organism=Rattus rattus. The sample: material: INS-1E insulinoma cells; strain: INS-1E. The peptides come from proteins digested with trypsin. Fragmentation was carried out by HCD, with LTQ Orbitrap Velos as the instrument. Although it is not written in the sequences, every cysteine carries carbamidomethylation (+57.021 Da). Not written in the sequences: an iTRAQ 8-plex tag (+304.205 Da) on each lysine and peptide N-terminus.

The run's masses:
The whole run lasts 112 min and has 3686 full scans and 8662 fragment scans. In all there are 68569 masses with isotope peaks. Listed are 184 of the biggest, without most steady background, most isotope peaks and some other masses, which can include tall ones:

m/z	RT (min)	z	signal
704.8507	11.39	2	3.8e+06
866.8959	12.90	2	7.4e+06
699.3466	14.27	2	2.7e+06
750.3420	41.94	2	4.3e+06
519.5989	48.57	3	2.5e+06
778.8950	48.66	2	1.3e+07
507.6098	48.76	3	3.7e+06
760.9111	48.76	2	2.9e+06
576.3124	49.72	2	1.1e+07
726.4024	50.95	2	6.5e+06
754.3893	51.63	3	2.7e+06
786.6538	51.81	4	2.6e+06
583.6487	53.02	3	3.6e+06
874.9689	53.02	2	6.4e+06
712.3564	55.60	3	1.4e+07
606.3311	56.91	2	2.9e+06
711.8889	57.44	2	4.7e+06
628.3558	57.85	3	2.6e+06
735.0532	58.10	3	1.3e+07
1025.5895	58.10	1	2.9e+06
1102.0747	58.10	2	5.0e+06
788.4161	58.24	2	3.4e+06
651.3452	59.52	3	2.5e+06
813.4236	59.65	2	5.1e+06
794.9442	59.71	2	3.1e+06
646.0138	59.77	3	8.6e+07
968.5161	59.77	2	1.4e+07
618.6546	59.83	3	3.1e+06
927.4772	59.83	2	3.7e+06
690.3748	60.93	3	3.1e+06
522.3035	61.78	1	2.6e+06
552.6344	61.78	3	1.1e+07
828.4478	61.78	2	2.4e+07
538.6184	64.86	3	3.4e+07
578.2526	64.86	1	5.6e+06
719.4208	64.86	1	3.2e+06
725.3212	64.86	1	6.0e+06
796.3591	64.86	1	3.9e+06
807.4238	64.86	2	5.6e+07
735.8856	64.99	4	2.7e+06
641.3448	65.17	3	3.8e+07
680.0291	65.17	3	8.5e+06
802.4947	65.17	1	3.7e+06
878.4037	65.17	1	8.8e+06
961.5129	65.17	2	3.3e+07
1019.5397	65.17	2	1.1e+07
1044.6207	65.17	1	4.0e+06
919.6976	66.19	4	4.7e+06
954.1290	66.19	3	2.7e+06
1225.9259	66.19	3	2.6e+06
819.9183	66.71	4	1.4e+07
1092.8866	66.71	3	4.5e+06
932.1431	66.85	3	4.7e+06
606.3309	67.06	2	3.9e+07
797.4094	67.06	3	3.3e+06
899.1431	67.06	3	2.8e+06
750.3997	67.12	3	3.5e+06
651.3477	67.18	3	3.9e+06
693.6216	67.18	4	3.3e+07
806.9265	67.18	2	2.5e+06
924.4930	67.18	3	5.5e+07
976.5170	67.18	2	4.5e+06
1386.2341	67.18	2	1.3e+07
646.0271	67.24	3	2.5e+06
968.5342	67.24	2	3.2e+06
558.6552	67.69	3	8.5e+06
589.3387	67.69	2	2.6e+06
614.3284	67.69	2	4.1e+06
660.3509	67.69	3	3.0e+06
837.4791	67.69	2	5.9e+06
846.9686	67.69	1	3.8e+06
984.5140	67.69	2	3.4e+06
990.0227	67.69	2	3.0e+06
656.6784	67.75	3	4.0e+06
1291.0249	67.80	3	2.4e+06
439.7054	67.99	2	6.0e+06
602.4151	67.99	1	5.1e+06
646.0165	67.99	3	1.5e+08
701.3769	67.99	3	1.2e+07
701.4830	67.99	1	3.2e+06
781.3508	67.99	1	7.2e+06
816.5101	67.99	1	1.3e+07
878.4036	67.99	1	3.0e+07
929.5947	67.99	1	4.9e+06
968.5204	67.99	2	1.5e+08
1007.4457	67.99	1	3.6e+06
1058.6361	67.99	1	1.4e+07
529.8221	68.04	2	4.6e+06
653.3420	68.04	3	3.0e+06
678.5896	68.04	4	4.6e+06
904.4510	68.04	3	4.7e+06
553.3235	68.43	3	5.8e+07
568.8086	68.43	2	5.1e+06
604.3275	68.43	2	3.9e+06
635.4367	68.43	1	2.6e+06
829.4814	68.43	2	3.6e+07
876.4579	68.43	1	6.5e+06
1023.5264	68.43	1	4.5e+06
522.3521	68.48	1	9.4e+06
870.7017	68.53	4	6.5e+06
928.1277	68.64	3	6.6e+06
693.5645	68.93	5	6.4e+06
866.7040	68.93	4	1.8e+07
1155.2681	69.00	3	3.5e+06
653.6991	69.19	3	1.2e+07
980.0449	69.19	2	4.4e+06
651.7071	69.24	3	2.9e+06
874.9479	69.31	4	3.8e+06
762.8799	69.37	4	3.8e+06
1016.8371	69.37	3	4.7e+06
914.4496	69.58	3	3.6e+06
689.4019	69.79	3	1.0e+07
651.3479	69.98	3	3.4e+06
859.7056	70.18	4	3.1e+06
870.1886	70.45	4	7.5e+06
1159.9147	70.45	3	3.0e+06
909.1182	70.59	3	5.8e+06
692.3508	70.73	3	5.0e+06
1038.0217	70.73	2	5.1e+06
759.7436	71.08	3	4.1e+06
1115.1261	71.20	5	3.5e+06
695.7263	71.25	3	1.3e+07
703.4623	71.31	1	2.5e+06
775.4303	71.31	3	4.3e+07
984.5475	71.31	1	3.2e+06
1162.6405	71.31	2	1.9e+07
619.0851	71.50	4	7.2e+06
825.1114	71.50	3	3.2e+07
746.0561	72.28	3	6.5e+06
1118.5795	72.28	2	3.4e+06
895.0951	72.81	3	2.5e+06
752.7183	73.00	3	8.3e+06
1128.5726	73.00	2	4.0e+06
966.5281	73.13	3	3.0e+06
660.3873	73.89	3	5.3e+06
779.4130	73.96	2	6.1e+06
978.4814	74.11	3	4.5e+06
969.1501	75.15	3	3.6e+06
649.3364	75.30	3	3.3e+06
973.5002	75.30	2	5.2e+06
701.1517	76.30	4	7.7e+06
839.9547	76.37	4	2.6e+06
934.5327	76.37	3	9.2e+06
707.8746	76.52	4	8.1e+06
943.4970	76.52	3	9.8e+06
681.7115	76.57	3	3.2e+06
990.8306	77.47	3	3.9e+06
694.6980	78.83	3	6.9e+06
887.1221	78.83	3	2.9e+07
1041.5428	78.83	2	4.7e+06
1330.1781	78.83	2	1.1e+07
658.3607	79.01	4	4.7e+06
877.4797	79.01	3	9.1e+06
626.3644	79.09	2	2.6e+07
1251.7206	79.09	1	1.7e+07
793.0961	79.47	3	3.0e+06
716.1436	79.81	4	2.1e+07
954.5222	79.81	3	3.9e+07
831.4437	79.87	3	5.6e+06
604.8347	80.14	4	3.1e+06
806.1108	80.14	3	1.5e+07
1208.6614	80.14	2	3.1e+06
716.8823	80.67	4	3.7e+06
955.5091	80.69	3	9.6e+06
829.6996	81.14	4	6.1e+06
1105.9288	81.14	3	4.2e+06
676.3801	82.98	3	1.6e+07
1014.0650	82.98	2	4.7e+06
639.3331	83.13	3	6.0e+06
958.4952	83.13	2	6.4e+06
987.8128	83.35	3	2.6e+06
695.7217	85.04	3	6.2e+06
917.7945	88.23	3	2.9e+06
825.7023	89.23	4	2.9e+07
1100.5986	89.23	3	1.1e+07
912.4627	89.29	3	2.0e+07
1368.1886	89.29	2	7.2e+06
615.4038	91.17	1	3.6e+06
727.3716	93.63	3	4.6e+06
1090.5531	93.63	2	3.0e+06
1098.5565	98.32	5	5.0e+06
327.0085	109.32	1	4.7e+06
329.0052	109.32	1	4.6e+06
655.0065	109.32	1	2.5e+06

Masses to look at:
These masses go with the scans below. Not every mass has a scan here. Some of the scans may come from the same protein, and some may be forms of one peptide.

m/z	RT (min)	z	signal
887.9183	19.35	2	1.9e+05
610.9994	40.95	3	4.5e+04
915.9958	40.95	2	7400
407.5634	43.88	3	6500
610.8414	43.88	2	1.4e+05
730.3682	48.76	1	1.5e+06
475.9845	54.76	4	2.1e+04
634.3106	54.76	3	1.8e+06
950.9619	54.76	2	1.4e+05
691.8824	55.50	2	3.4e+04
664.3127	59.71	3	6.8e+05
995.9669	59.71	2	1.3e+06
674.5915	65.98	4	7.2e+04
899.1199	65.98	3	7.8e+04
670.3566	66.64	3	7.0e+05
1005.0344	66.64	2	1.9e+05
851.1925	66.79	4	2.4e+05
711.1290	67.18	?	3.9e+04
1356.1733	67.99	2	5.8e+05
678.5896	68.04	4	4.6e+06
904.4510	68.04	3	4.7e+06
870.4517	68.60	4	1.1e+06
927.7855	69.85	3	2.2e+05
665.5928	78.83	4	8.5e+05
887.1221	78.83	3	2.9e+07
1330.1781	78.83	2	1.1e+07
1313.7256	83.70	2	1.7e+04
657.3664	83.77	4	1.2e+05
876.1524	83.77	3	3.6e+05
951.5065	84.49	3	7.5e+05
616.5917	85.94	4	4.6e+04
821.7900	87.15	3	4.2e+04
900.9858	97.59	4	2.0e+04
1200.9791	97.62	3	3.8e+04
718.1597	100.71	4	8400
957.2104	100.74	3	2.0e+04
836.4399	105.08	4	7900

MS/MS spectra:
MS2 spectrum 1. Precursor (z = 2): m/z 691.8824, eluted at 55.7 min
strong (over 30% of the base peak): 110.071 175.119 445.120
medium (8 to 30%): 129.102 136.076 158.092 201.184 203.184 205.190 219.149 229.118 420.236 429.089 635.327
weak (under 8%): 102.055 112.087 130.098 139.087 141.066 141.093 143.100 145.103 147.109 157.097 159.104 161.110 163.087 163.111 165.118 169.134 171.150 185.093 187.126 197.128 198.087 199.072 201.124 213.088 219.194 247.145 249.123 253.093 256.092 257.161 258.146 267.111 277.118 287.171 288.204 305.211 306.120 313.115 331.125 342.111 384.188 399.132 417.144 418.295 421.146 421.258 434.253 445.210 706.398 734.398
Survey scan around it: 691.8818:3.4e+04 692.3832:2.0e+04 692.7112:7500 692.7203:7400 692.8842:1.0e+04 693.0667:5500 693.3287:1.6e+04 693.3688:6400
Peak assignments:
102.055 → imm. E
112.087 → imm. R-NH3
158.092 → y1-NH3
175.119 → y1
257.161 → y2-NH3
305.211 → intact tag
420.236 → b1
421.258 → y3
635.327 → b4
706.398 → a5
734.398 → b5
Sequence: DGTGVVEFVR (prob. 0.99)

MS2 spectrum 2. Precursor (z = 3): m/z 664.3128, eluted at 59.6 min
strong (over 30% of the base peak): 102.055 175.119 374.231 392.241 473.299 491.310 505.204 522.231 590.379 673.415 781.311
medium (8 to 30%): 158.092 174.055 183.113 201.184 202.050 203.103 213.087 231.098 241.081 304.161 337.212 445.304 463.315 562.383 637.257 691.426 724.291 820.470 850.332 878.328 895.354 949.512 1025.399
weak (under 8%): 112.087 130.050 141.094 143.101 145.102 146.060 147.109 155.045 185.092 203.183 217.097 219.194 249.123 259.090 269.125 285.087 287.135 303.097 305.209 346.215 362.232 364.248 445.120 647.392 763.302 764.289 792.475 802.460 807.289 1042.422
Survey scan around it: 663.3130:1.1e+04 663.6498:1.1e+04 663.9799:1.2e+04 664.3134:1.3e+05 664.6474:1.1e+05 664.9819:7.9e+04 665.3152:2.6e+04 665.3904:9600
Peak assignments:
102.055 → imm. E
112.087 → imm. R-NH3
158.092 → y1-NH3
175.119 → y1
203.103 → TE-CO internal
213.087 → TE-H2O internal
231.098 → TE internal
241.081 → EE-H2O internal
259.090 → EE internal
287.135 → y2-NH3
304.161 → y2
305.209 → intact tag
364.248 → a1
392.241 → b1
463.315 → a2
473.299 → b2-H2O
491.310 → b2
505.204 → y3-NH3
522.231 → y3
562.383 → a3
590.379 → b3
637.257 → y4
673.415 → b4-H2O
691.426 → b4
724.291 → y5
763.302 → y6-H2O
764.289 → y6-NH3
781.311 → y6
792.475 → a5
802.460 → b5-H2O
820.470 → b5
878.328 → y7-NH3
895.354 → y7
949.512 → b6
1025.399 → y8-NH3
1042.422 → y8
Sequence: SVVTEEFNGSDW[+31.9898]ER (prob. 0.90)

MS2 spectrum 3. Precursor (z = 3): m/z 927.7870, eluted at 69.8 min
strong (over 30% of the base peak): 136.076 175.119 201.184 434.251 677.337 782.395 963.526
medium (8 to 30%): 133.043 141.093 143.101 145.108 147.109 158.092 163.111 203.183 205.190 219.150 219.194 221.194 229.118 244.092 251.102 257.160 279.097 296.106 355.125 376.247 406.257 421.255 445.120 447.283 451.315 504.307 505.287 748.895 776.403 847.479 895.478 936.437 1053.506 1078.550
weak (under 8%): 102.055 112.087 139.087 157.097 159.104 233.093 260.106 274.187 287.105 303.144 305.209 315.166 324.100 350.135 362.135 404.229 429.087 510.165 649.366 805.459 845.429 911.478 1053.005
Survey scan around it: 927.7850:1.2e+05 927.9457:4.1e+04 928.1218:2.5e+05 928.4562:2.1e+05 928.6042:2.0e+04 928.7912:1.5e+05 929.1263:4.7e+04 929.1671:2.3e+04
Peak assignments:
102.055 → imm. E
112.087 → imm. R-NH3
133.043 → imm. C(cam)
136.076 → imm. Y
157.097 → GV internal
158.092 → y1-NH3
175.119 → y1
229.118 → VE internal
244.092 → AGD internal
257.160 → y2-NH3
260.106 → VC internal
274.187 → y2
296.106 → CY-CO internal
305.209 → intact tag
315.166 → GTGV internal
324.100 → CY internal
350.135 → YAD internal
404.229 → y3-NH3
406.257 → a1
421.255 → y3
434.251 → b1
505.287 → b2
510.165 → CYAD internal
649.366 → y5
677.337 → b4
748.895 → y13++
776.403 → b5
805.459 → y7
936.437 → b6
963.526 → y9
1053.005 → y18++
1053.506 → y18++ 13C
1078.550 → y10
Sequence: EAGDVCYADVYRDGTGVVEFVR (prob. 0.99)
Likely also present: AAGYDLYSAYDYTIPSM[+15.9949]EK (3+, m/z 928.12): b2 447.283, y1 451.315, b3 504.307, b5 782.395, b6 895.478, y5 911.478

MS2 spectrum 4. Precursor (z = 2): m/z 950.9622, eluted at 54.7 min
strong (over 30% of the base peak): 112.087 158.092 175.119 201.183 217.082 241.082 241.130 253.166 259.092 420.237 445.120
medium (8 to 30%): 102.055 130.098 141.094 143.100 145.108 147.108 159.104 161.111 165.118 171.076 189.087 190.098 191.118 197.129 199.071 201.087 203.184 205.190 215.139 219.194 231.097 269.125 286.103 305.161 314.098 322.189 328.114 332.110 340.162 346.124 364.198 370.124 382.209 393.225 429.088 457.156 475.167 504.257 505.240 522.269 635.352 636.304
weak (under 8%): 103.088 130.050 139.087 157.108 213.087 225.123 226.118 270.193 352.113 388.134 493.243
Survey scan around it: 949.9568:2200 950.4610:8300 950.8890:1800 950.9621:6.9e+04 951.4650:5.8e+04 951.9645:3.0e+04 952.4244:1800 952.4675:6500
Peak assignments:
102.055 → imm. E
112.087 → imm. R-NH3
157.108 → y1-H2O
158.092 → y1-NH3
175.119 → y1
305.161 → y2-NH3
314.098 → DSE-H2O internal
322.189 → y2
328.114 → SEE-H2O internal
332.110 → DSE internal
346.124 → SEE internal
370.124 → EEE-H2O internal
388.134 → EEE internal
393.225 → y3
420.237 → b1
475.167 → SEEE internal
504.257 → y4-H2O
505.240 → y4-NH3
522.269 → y4
636.304 → b3
Sequence: DTDSEEEIREAFR (prob. 0.99)

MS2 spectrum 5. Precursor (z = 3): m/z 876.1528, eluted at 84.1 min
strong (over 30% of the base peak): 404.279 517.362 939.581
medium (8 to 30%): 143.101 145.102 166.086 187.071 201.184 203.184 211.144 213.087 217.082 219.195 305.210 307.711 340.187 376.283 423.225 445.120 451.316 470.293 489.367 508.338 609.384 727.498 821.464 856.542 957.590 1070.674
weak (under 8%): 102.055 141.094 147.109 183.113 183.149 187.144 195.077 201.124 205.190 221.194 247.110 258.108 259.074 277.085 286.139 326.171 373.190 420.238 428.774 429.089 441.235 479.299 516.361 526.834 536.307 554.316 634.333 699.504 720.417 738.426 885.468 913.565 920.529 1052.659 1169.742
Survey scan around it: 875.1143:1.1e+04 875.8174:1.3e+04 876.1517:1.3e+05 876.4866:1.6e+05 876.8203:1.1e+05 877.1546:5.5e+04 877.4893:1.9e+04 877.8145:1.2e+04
Peak assignments:
102.055 → imm. E
183.113 → VT-H2O internal
183.149 → LP-CO internal
187.071 → DA internal
201.124 → VT internal
211.144 → LP internal
217.082 → TD internal
247.110 → VM[+15.9949] internal
258.108 → AGE internal
259.074 → M[+15.9949]E-H2O internal
277.085 → M[+15.9949]E internal
286.139 → GEV internal
305.210 → intact tag
340.187 → PLE internal
376.283 → a1
404.279 → b1
441.235 → PLET internal
451.316 → y1
489.367 → a2
508.338 → y2
517.362 → b2
554.316 → PLETL internal
609.384 → y3
699.504 → a4
720.417 → y4-H2O
727.498 → b4
738.426 → y4
821.464 → y5-CH4SO
856.542 → b5
885.468 → y5
920.529 → y6-CH4SO
939.581 → b6-H2O
957.590 → b6
1052.659 → b7-H2O
1070.674 → b7
1169.742 → b8
Sequence: VLPLETLVTDAGEVM[+15.9949]ETGK (prob. 0.99)

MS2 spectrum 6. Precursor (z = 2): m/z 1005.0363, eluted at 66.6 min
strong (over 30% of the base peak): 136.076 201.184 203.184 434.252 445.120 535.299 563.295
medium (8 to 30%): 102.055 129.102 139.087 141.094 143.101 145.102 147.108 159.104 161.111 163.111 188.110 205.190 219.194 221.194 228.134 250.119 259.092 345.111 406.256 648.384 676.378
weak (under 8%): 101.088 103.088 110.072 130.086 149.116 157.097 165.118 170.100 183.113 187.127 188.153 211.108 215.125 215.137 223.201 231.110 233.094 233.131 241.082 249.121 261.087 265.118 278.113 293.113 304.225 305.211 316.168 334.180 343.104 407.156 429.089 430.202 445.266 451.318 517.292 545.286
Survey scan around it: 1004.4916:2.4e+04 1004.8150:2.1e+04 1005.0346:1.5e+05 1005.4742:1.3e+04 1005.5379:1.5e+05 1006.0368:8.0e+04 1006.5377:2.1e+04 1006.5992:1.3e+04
Peak assignments:
102.055 → imm. E
136.076 → imm. Y
305.211 → intact tag
406.256 → a1
407.156 → NYE internal
434.252 → b1
451.318 → y1
535.299 → a2
545.286 → b2-H2O
563.295 → b2
648.384 → a3
676.378 → b3
Sequence: EEIINYEFDTK (prob. 0.90)

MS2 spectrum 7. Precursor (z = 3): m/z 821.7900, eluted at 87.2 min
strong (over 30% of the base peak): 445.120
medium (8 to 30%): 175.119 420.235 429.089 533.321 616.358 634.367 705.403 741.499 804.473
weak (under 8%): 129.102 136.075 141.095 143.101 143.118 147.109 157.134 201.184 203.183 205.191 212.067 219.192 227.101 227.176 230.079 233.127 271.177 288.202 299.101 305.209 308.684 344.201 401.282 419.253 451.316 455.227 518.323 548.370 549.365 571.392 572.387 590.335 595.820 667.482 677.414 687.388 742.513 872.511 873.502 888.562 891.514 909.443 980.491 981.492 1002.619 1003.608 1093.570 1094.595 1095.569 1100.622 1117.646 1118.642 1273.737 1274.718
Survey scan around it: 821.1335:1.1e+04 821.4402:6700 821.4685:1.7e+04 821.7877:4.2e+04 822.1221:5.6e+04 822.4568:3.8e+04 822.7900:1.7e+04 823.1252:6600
Peak assignments:
175.119 → y1
271.177 → y2-NH3
288.202 → y2
305.209 → intact tag
401.282 → y3
420.235 → b1
533.321 → b2
571.392 → y5
572.387 → y5 13C
616.358 → b3-H2O
634.367 → b3
677.414 → a4
687.388 → b4-H2O
705.403 → b4
741.499 → y7
742.513 → y7 13C
804.473 → b5
873.502 → b6-H2O
888.562 → y8
891.514 → b6
1002.619 → y9
1003.608 → y9 13C
1100.622 → y10-NH3
1117.646 → y10
1118.642 → y10 13C
1273.737 → y12
Sequence: DLTAVSNNAGVDNFGLGLLLR (prob. 0.99)

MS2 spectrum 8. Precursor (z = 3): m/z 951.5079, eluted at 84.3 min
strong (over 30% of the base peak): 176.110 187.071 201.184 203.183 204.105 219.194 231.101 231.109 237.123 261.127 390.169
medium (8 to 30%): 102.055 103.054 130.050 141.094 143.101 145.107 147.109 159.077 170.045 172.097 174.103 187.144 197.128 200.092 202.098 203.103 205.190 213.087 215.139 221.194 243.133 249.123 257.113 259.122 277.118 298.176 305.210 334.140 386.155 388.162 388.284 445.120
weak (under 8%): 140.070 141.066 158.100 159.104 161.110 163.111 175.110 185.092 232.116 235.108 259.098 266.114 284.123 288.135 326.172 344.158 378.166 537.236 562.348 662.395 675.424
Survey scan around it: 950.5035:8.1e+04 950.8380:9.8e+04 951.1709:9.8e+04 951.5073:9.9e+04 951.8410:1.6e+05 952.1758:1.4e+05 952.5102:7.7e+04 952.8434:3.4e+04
Peak assignments: no assignments
Sequence: no reliable match

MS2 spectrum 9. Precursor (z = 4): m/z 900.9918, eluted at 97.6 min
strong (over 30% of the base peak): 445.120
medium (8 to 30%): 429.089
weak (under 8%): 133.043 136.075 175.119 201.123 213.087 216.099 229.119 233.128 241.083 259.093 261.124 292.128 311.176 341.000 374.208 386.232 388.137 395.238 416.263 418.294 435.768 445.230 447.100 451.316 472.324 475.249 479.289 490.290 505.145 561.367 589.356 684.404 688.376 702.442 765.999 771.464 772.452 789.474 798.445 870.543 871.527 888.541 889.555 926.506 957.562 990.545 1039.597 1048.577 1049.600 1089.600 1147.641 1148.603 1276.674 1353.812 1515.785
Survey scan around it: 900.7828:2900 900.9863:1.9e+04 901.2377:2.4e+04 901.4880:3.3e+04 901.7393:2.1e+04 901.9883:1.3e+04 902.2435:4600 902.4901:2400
Peak assignments:
133.043 → imm. C(cam)
136.075 → imm. Y
175.119 → y1
374.208 → IPY internal
388.137 → EEE internal
472.324 → y4
475.249 → PYIT internal
490.290 → b2
561.367 → a3
589.356 → b3
684.404 → y6
702.442 → b4
771.464 → b5-H2O
772.452 → b5-NH3
789.474 → b5
798.445 → y7
870.543 → b6-H2O
871.527 → b6-NH3
888.541 → b6
889.555 → b6 13C
926.506 → y8
1039.597 → y9
1048.577 → b7
1089.600 → y19-H2O++
1147.641 → b8
1276.674 → b9
Sequence: GQVLSVCVEEENIIPYITNVLQNPDLALR (prob. 0.90)

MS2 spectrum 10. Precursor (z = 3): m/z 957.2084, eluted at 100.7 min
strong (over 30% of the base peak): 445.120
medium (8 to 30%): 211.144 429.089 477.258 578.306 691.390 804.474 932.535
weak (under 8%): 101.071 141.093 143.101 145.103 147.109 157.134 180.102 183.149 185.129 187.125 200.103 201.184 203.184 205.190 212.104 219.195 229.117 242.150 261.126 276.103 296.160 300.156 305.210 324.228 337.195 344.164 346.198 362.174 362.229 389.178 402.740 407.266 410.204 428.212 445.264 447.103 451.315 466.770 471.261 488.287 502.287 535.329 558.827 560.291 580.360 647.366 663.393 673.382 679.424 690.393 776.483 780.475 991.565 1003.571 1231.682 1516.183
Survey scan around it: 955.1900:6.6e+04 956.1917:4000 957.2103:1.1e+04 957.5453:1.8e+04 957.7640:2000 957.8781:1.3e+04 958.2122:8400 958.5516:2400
Peak assignments:
101.071 → imm. Q
300.156 → ALD internal
305.210 → intact tag
324.228 → LPL internal
362.229 → b1
389.178 → LM[+15.9949]Q internal
428.212 → QALD internal
451.315 → y1
471.261 → PLLM[+15.9949] internal
477.258 → b2
560.291 → b3-H2O
578.306 → b3
580.360 → y2
663.393 → a4
673.382 → b4-H2O
679.424 → y3
691.390 → b4
776.483 → a5
780.475 → y4
804.474 → b5
932.535 → b6
991.565 → y6-CH4SO
1003.571 → b7
1231.682 → b9
Sequence: GDTLLQALDFLPLLM[+15.9949]QTVEK (prob. 0.99)

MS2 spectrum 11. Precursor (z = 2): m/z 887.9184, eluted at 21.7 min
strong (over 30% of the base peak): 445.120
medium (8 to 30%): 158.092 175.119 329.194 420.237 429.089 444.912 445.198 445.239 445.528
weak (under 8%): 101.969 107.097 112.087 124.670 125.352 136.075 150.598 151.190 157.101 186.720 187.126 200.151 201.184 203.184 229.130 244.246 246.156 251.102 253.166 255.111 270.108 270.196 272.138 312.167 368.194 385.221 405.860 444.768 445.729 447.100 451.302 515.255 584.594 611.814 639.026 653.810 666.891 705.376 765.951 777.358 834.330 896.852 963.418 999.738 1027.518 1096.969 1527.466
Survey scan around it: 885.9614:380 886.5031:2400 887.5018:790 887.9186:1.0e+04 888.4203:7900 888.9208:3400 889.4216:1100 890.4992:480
Peak assignments: no assignments
Sequence: unknown

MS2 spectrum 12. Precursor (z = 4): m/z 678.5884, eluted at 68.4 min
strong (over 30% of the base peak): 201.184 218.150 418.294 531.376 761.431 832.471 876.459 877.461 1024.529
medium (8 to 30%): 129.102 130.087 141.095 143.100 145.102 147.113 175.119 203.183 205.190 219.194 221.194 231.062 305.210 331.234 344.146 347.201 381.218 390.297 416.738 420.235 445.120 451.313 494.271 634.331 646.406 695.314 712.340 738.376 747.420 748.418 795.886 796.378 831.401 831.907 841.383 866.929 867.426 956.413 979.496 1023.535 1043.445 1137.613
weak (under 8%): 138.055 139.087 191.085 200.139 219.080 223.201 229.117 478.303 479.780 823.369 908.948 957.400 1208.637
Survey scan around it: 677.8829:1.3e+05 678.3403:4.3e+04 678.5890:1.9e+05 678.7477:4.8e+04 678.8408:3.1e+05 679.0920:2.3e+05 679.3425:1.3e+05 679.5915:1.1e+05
Peak assignments:
175.119 → y1
191.085 → AM[+15.9949]-CO internal
219.080 → AM[+15.9949] internal
229.117 → LD internal
231.062 → DD internal
305.210 → intact tag
344.146 → LDD internal
347.201 → y3
390.297 → a1
418.294 → b1
494.271 → y4
531.376 → b2
646.406 → b3
695.314 → y5-NH3
712.340 → y5
738.376 → y9++
761.431 → b4
795.886 → y10++
796.378 → y10++ 13C
823.369 → y6-H2O
831.401 → y11++
831.907 → y11++ 13C
832.471 → b5
841.383 → y6
866.929 → y12++
867.426 → y12++ 13C
956.413 → y7
957.400 → y7 13C
979.496 → b6
1043.445 → y8
Sequence: LLDDAM[+15.9949]AADKSDEW[+31.9898]FATR (prob. 0.90)

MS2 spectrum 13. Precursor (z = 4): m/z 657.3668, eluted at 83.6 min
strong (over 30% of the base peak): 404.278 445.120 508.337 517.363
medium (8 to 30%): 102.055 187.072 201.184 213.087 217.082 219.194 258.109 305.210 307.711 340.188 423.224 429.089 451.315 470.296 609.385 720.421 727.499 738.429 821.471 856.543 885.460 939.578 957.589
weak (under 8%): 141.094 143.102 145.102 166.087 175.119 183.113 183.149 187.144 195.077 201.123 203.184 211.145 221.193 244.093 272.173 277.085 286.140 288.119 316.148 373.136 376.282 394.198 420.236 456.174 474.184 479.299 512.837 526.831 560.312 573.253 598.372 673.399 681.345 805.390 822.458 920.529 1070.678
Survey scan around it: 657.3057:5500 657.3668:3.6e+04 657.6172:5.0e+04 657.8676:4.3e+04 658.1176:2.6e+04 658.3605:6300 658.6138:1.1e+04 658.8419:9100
The same neutral mass as scan 5, at another charge. Recurring here: scan 5's b5, b6, b7, y1, y2, y3, y4 and y5.
Peak assignments:
102.055 → imm. E
183.113 → VT-H2O internal
183.149 → LP-CO internal
187.072 → DA internal
201.123 → VT internal
211.145 → LP internal
217.082 → TD internal
244.093 → DAG internal
258.109 → AGE internal
277.085 → M[+15.9949]E internal
286.140 → GEV internal
288.119 → TDA internal
305.210 → intact tag
316.148 → VTD internal
340.188 → PLE internal
373.136 → DAGE internal
376.282 → a1
404.278 → b1
451.315 → y1
508.337 → y2
517.363 → b2
609.385 → y3
720.421 → y4-H2O
727.499 → b4
738.429 → y4
821.471 → y5-CH4SO
856.543 → b5
885.460 → y5
920.529 → y6-CH4SO
939.578 → b6-H2O
957.589 → b6
1070.678 → b7
Sequence: VLPLETLVTDAGEVM[+15.9949]ETGK (prob. 0.99)

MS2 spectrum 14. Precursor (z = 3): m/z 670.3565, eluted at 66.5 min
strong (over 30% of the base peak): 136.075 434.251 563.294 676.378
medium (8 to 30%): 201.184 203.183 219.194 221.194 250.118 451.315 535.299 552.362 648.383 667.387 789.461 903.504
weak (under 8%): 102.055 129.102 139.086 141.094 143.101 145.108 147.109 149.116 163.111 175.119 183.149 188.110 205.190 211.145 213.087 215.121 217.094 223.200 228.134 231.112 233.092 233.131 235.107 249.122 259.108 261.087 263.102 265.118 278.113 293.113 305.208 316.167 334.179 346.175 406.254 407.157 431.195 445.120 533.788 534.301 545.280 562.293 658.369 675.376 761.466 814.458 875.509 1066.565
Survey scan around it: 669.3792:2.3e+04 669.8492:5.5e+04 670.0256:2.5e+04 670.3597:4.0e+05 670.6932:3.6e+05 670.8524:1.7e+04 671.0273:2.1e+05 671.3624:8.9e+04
The same neutral mass as scan 6, at another charge and at about the same time. Recurring here: scan 6's b1, b2, b3 and y1.
Peak assignments:
102.055 → imm. E
136.075 → imm. Y
228.134 → IN internal
235.107 → FD-CO internal
250.118 → NY-CO internal
263.102 → FD internal
265.118 → YE-CO internal
278.113 → NY internal
293.113 → YE internal
305.208 → intact tag
406.254 → a1
407.157 → NYE internal
434.251 → b1
451.315 → y1
535.299 → a2
545.280 → b2-H2O
552.362 → y2
563.294 → b2
648.383 → a3
658.369 → b3-H2O
667.387 → y3
676.378 → b3
761.466 → a4
789.461 → b4
814.458 → y4
875.509 → a5
903.504 → b5
1066.565 → b6
Sequence: EEIINYEFDTK (prob. 0.90)

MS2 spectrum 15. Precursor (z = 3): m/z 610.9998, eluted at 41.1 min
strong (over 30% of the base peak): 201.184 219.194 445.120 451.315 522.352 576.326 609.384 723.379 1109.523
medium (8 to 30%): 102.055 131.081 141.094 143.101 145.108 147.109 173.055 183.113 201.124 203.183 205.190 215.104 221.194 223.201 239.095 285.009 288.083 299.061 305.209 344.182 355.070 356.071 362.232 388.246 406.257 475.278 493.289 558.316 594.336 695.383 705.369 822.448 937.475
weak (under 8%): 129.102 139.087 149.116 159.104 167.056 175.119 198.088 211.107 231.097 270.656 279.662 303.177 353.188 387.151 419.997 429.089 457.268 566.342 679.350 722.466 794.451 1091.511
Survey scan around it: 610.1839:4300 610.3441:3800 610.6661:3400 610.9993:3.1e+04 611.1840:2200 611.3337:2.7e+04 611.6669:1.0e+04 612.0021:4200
Peak assignments:
102.055 → imm. E
173.055 → DG internal
183.113 → LS-H2O internal
201.124 → LS internal
215.104 → VD internal
231.097 → TE internal
288.083 → DGD internal
305.209 → intact tag
387.151 → VDGD internal
406.257 → b1
451.315 → y1
475.278 → b2-H2O
493.289 → b2
522.352 → y2
566.342 → a3
576.326 → b3-H2O
594.336 → b3
609.384 → y3
695.383 → a4
705.369 → b4-H2O
722.466 → y4
723.379 → b4
794.451 → a5
822.448 → b5
937.475 → b6
1091.511 → b8-H2O
1109.523 → b8
Sequence: TSTEVDGDLSAK (prob. 0.99)

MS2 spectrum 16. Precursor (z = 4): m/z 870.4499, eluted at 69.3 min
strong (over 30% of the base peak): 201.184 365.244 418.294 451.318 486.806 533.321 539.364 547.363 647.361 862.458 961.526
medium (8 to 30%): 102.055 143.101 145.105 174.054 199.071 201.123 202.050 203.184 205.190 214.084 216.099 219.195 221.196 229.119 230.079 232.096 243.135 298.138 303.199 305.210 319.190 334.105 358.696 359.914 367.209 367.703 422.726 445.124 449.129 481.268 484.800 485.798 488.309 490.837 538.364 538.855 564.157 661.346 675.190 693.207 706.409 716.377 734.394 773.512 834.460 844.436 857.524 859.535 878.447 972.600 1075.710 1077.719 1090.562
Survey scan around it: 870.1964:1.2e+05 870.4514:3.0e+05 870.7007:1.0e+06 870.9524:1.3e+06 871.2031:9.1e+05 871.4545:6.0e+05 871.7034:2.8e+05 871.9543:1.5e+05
Peak assignments: no assignments
Sequence: no confident match

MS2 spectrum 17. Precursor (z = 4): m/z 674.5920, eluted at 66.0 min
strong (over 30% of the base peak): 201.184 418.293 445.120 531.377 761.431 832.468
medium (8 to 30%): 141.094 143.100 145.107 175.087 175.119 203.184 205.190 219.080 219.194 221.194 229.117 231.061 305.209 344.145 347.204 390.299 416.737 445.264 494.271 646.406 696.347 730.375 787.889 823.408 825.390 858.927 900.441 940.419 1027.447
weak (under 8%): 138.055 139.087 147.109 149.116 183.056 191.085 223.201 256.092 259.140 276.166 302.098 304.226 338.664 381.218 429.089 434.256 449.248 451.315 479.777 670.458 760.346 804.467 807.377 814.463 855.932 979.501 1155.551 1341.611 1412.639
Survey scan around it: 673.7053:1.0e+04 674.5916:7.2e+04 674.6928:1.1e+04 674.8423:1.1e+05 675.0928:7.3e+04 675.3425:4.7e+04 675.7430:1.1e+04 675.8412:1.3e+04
Compared with scan 12, this peptide measures about 15.99 Da lighter. Shared peaks include that scan's b2, b3, b4, b5, b6, y1, y3 and y4. Moved by the same mass, divided by the ion's charge: that scan's y5 to 696.347, y6 to 825.390, y7 to 940.419, y8 to 1027.447, y9++ to 730.375.
Peak assignments:
175.119 → y1
191.085 → AM[+15.9949]-CO internal
219.080 → AM[+15.9949] internal
229.117 → LD internal
231.061 → DD internal
259.140 → y2-NH3
276.166 → y2
302.098 → DDA internal
305.209 → intact tag
344.145 → LDD internal
347.204 → y3
390.299 → a1
418.293 → b1
494.271 → y4
531.377 → b2
646.406 → b3
696.347 → y5
730.375 → y9++
761.431 → b4
787.889 → y10++
804.467 → a5
807.377 → y6-H2O
814.463 → b5-H2O
823.408 → y11++
825.390 → y6
832.468 → b5
858.927 → y12++
940.419 → y7
979.501 → b6
1027.447 → y8
Sequence: LLDDAM[+15.9949]AADKSDEW[+15.9949]FATR (prob. 0.90)

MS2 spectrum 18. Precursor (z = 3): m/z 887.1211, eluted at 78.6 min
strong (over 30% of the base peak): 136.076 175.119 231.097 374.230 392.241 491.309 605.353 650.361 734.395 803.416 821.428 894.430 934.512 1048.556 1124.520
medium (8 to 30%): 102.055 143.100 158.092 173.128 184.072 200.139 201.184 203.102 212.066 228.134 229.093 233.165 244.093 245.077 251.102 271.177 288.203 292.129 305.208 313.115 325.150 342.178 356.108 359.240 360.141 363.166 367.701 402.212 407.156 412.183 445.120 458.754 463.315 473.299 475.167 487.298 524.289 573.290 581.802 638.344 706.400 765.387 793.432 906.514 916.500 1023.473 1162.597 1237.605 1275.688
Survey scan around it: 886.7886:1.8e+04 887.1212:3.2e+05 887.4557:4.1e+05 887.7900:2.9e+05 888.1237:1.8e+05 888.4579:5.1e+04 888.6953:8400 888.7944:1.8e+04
Peak assignments:
102.055 → imm. E
136.076 → imm. Y
158.092 → y1-NH3
175.119 → y1
200.139 → LN-CO internal
203.102 → TE-CO internal
228.134 → LN internal
229.093 → NN internal
231.097 → TE internal
244.093 → NE internal
245.077 → ED internal
271.177 → y2-NH3
288.203 → y2
292.129 → YQ internal
305.208 → intact tag
342.178 → LNN internal
359.240 → y3
360.141 → TEE internal
363.166 → YQA internal
392.241 → b1
407.156 → DYQ internal
463.315 → a2
473.299 → b2-H2O
475.167 → TEED internal
487.298 → y4
491.309 → b2
605.353 → b3
650.361 → y5
706.400 → a4
734.395 → b4
765.387 → y6
793.432 → a5
803.416 → b5-H2O
821.428 → b5
894.430 → y7
906.514 → a6
916.500 → b6-H2O
934.512 → b6
1023.473 → y8
1048.556 → b7
1124.520 → y9
1162.597 → b8
1237.605 → y10
1275.688 → b9
Sequence: SVNESLNNLFITEEDYQALR (prob. 0.99)

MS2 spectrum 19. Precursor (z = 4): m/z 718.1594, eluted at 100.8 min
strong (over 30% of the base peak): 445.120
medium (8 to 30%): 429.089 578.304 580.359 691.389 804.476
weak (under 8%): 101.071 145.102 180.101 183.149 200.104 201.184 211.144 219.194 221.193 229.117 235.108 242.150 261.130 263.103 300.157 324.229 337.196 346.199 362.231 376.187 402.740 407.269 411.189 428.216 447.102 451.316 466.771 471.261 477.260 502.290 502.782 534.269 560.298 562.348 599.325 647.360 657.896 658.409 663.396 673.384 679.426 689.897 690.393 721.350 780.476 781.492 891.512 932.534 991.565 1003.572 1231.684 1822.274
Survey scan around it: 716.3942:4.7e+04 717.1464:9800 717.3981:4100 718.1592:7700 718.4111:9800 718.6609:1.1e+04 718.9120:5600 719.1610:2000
The same neutral mass as scan 10, in a different charge state and at about the same time. The peaks in common include that scan's b5, b6, b7, b9, y1, y2, y3 and y4.
Peak assignments:
101.071 → imm. Q
300.157 → ALD internal
324.229 → LPL internal
362.231 → b1
376.187 → LDF internal
428.216 → QALD internal
451.316 → y1
471.261 → PLLM[+15.9949] internal
477.260 → b2
560.298 → b3-H2O
562.348 → y2-H2O
578.304 → b3
580.359 → y2
599.325 → PLLM[+15.9949]Q internal
657.896 → y9-CH4SO++
663.396 → a4
673.384 → b4-H2O
679.426 → y3
689.897 → y9++
690.393 → y9++ 13C
691.389 → b4
780.476 → y4
781.492 → y4 13C
804.476 → b5
891.512 → y5-NH3
932.534 → b6
991.565 → y6-CH4SO
1003.572 → b7
1231.684 → b9
Sequence: GDTLLQALDFLPLLM[+15.9949]QTVEK (prob. 0.99)

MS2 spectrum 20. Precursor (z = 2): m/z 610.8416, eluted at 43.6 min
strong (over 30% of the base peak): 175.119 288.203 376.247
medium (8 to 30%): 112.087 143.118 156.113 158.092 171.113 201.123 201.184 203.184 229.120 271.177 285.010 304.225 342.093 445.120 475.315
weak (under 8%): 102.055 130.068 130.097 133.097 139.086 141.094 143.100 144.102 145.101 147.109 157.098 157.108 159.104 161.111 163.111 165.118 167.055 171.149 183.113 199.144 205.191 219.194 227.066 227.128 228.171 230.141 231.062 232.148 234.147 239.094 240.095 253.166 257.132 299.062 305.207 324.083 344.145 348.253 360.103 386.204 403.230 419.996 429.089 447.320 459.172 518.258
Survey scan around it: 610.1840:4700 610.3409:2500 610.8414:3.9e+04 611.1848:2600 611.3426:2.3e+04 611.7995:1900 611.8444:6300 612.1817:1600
Peak assignments:
102.055 → imm. E
112.087 → imm. R-NH3
157.108 → y1-H2O
158.092 → y1-NH3
171.149 → VV-CO internal
175.119 → y1
199.144 → VV internal
201.123 → VE-CO internal
229.120 → VE internal
231.062 → DD internal
271.177 → y2-NH3
288.203 → y2
342.093 → EDD-H2O internal
344.145 → VED internal
348.253 → a1
360.103 → EDD internal
376.247 → b1
386.204 → y3-NH3
403.230 → y3
447.320 → a2
459.172 → VEDD internal
475.315 → b2
518.258 → y4
Sequence: AVVEDDLR (prob. 0.99)

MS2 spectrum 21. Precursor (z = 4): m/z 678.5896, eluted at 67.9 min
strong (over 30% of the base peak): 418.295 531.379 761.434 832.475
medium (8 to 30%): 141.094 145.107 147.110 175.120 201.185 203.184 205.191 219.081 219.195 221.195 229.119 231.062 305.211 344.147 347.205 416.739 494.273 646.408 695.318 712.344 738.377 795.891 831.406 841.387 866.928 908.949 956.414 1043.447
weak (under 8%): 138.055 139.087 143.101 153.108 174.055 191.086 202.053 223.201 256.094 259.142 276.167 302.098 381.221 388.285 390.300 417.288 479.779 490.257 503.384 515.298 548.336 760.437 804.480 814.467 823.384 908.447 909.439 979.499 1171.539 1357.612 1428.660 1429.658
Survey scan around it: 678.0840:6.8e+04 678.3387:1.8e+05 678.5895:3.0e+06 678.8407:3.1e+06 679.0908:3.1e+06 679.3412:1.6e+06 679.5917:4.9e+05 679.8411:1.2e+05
The same precursor as scan 12 and at about the same time. The peaks in common include that scan's y5, y6, y7, y8, y9++, y10++, y11++ and y12++.
Peak assignments:
175.120 → y1
191.086 → AM[+15.9949]-CO internal
219.081 → AM[+15.9949] internal
229.119 → LD internal
231.062 → DD internal
259.142 → y2-NH3
276.167 → y2
302.098 → DDA internal
305.211 → intact tag
344.147 → LDD internal
347.205 → y3
390.300 → a1
418.295 → b1
494.273 → y4
503.384 → a2
531.379 → b2
548.336 → DK internal
646.408 → b3
695.318 → y5-NH3
712.344 → y5
738.377 → y9++
761.434 → b4
795.891 → y10++
804.480 → a5
814.467 → b5-H2O
823.384 → y6-H2O
831.406 → y11++
832.475 → b5
841.387 → y6
866.928 → y12++
956.414 → y7
979.499 → b6
1043.447 → y8
Sequence: LLDDAM[+15.9949]AADKSDEW[+31.9898]FATR (prob. 0.90)

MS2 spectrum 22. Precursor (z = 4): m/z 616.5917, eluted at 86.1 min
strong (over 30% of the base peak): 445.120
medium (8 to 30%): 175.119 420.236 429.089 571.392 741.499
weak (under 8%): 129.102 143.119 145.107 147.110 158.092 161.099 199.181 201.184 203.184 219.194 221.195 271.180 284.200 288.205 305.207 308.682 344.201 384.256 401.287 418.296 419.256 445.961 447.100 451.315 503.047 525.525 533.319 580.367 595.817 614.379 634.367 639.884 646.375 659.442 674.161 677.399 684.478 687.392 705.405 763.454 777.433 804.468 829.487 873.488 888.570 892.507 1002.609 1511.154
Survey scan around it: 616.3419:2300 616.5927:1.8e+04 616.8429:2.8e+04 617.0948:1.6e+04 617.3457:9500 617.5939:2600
Same neutral mass as scan 7, in a different charge state. The peaks in common include that scan's b5, y1, y2, y3, y5, y7, y8 and y9.
Peak assignments:
158.092 → y1-NH3
175.119 → y1
271.180 → y2-NH3
284.200 → LGL internal
288.205 → y2
384.256 → y3-NH3
401.287 → y3
420.236 → b1
533.319 → b2
571.392 → y5
634.367 → b3
684.478 → y6
687.392 → b4-H2O
705.405 → b4
741.499 → y7
804.468 → b5
873.488 → b6-H2O
888.570 → y8
1002.609 → y9
Sequence: DLTAVSNNAGVDNFGLGLLLR (prob. 0.99)

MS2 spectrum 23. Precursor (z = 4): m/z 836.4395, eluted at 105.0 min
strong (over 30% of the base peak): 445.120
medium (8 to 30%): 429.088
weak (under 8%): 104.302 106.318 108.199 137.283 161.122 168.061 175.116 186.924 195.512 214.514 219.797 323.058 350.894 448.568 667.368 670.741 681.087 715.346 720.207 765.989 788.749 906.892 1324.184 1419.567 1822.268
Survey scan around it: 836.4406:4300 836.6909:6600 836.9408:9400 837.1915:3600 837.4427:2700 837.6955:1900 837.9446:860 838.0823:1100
Peak assignments: no assignments
Sequence: unassigned

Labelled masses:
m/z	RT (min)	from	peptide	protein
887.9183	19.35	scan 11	unknown	-
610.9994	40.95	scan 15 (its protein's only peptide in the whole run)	TSTEVDGDLSAK	Myo9b (rests on one peptide)
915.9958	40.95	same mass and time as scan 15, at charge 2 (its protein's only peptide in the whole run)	TSTEVDGDLSAK	Myo9b (rests on one peptide)
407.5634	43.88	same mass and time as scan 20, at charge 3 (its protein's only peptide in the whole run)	AVVEDDLR	Agap3 (rests on one peptide)
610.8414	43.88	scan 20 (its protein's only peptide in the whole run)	AVVEDDLR	Agap3 (rests on one peptide)
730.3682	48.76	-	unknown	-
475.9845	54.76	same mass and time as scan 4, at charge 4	DTDSEEEIREAFR	Calm1 (or a close relative)
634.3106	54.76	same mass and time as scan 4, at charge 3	DTDSEEEIREAFR	Calm1 (or a close relative)
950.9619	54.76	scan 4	DTDSEEEIREAFR	Calm1 (or a close relative)
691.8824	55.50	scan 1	DGTGVVEFVR	Srsf1
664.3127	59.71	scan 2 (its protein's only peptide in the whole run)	SVVTEEFNGSDW[+31.9898]ER	Cenpv (rests on one peptide)
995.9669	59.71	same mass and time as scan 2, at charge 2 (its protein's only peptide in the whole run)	SVVTEEFNGSDW[+31.9898]ER	Cenpv (rests on one peptide)
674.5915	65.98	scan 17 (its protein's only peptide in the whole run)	LLDDAM[+15.9949]AADKSDEW[+15.9949]FATR	Glod4 (rests on one peptide)
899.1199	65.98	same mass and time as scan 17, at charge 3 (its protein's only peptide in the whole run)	LLDDAM[+15.9949]AADKSDEW[+15.9949]FATR	Glod4 (rests on one peptide)
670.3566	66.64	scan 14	EEIINYEFDTK	Hm13
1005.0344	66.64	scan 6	EEIINYEFDTK	Hm13
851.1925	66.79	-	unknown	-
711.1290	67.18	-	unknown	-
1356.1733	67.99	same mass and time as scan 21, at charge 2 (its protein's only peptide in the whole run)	LLDDAM[+15.9949]AADKSDEW[+31.9898]FATR	Glod4 (rests on one peptide)
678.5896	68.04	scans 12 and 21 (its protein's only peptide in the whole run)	LLDDAM[+15.9949]AADKSDEW[+31.9898]FATR	Glod4 (rests on one peptide)
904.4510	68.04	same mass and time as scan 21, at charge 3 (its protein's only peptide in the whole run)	LLDDAM[+15.9949]AADKSDEW[+31.9898]FATR	Glod4 (rests on one peptide)
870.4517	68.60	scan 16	unknown	-
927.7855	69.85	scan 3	EAGDVCYADVYRDGTGVVEFVR	Srsf1
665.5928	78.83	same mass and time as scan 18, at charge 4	SVNESLNNLFITEEDYQALR	Cltc
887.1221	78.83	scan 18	SVNESLNNLFITEEDYQALR	Cltc
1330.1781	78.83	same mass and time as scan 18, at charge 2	SVNESLNNLFITEEDYQALR	Cltc
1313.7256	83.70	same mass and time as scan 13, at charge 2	VLPLETLVTDAGEVM[+15.9949]ETGK	Gcn1
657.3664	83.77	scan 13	VLPLETLVTDAGEVM[+15.9949]ETGK	Gcn1
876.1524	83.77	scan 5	VLPLETLVTDAGEVM[+15.9949]ETGK	Gcn1
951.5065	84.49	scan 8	unknown	-
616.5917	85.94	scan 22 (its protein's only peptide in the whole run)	DLTAVSNNAGVDNFGLGLLLR	Oxct1 (rests on one peptide)
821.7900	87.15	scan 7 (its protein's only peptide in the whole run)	DLTAVSNNAGVDNFGLGLLLR	Oxct1 (rests on one peptide)
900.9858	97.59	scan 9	GQVLSVCVEEENIIPYITNVLQNPDLALR	Cltc
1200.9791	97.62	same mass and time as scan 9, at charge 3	GQVLSVCVEEENIIPYITNVLQNPDLALR	Cltc
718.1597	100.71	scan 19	GDTLLQALDFLPLLM[+15.9949]QTVEK	Gcn1
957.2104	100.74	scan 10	GDTLLQALDFLPLLM[+15.9949]QTVEK	Gcn1
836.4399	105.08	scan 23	unknown	-

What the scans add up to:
- Scans 1 and 3: 2 peptides of Serine/arginine-rich splicing factor 1 (Srsf1, A0A8I6GMR8, Rattus norvegicus). These scans cover residues 143-164 of its 253 residues.
- Scans 5, 10, 13 and 19: 2 peptides of Stalled ribosome sensor GCN1 (Gcn1, F1LRI5, Rattus norvegicus). These scans cover residues 456-475 and 617-635 of its 2671 residues.
- Scans 9 and 18: 2 peptides of Clathrin heavy chain 1 (Cltc, P11442, Rattus norvegicus). These scans cover residues 322-350 and 1462-1481 of its 1675 residues.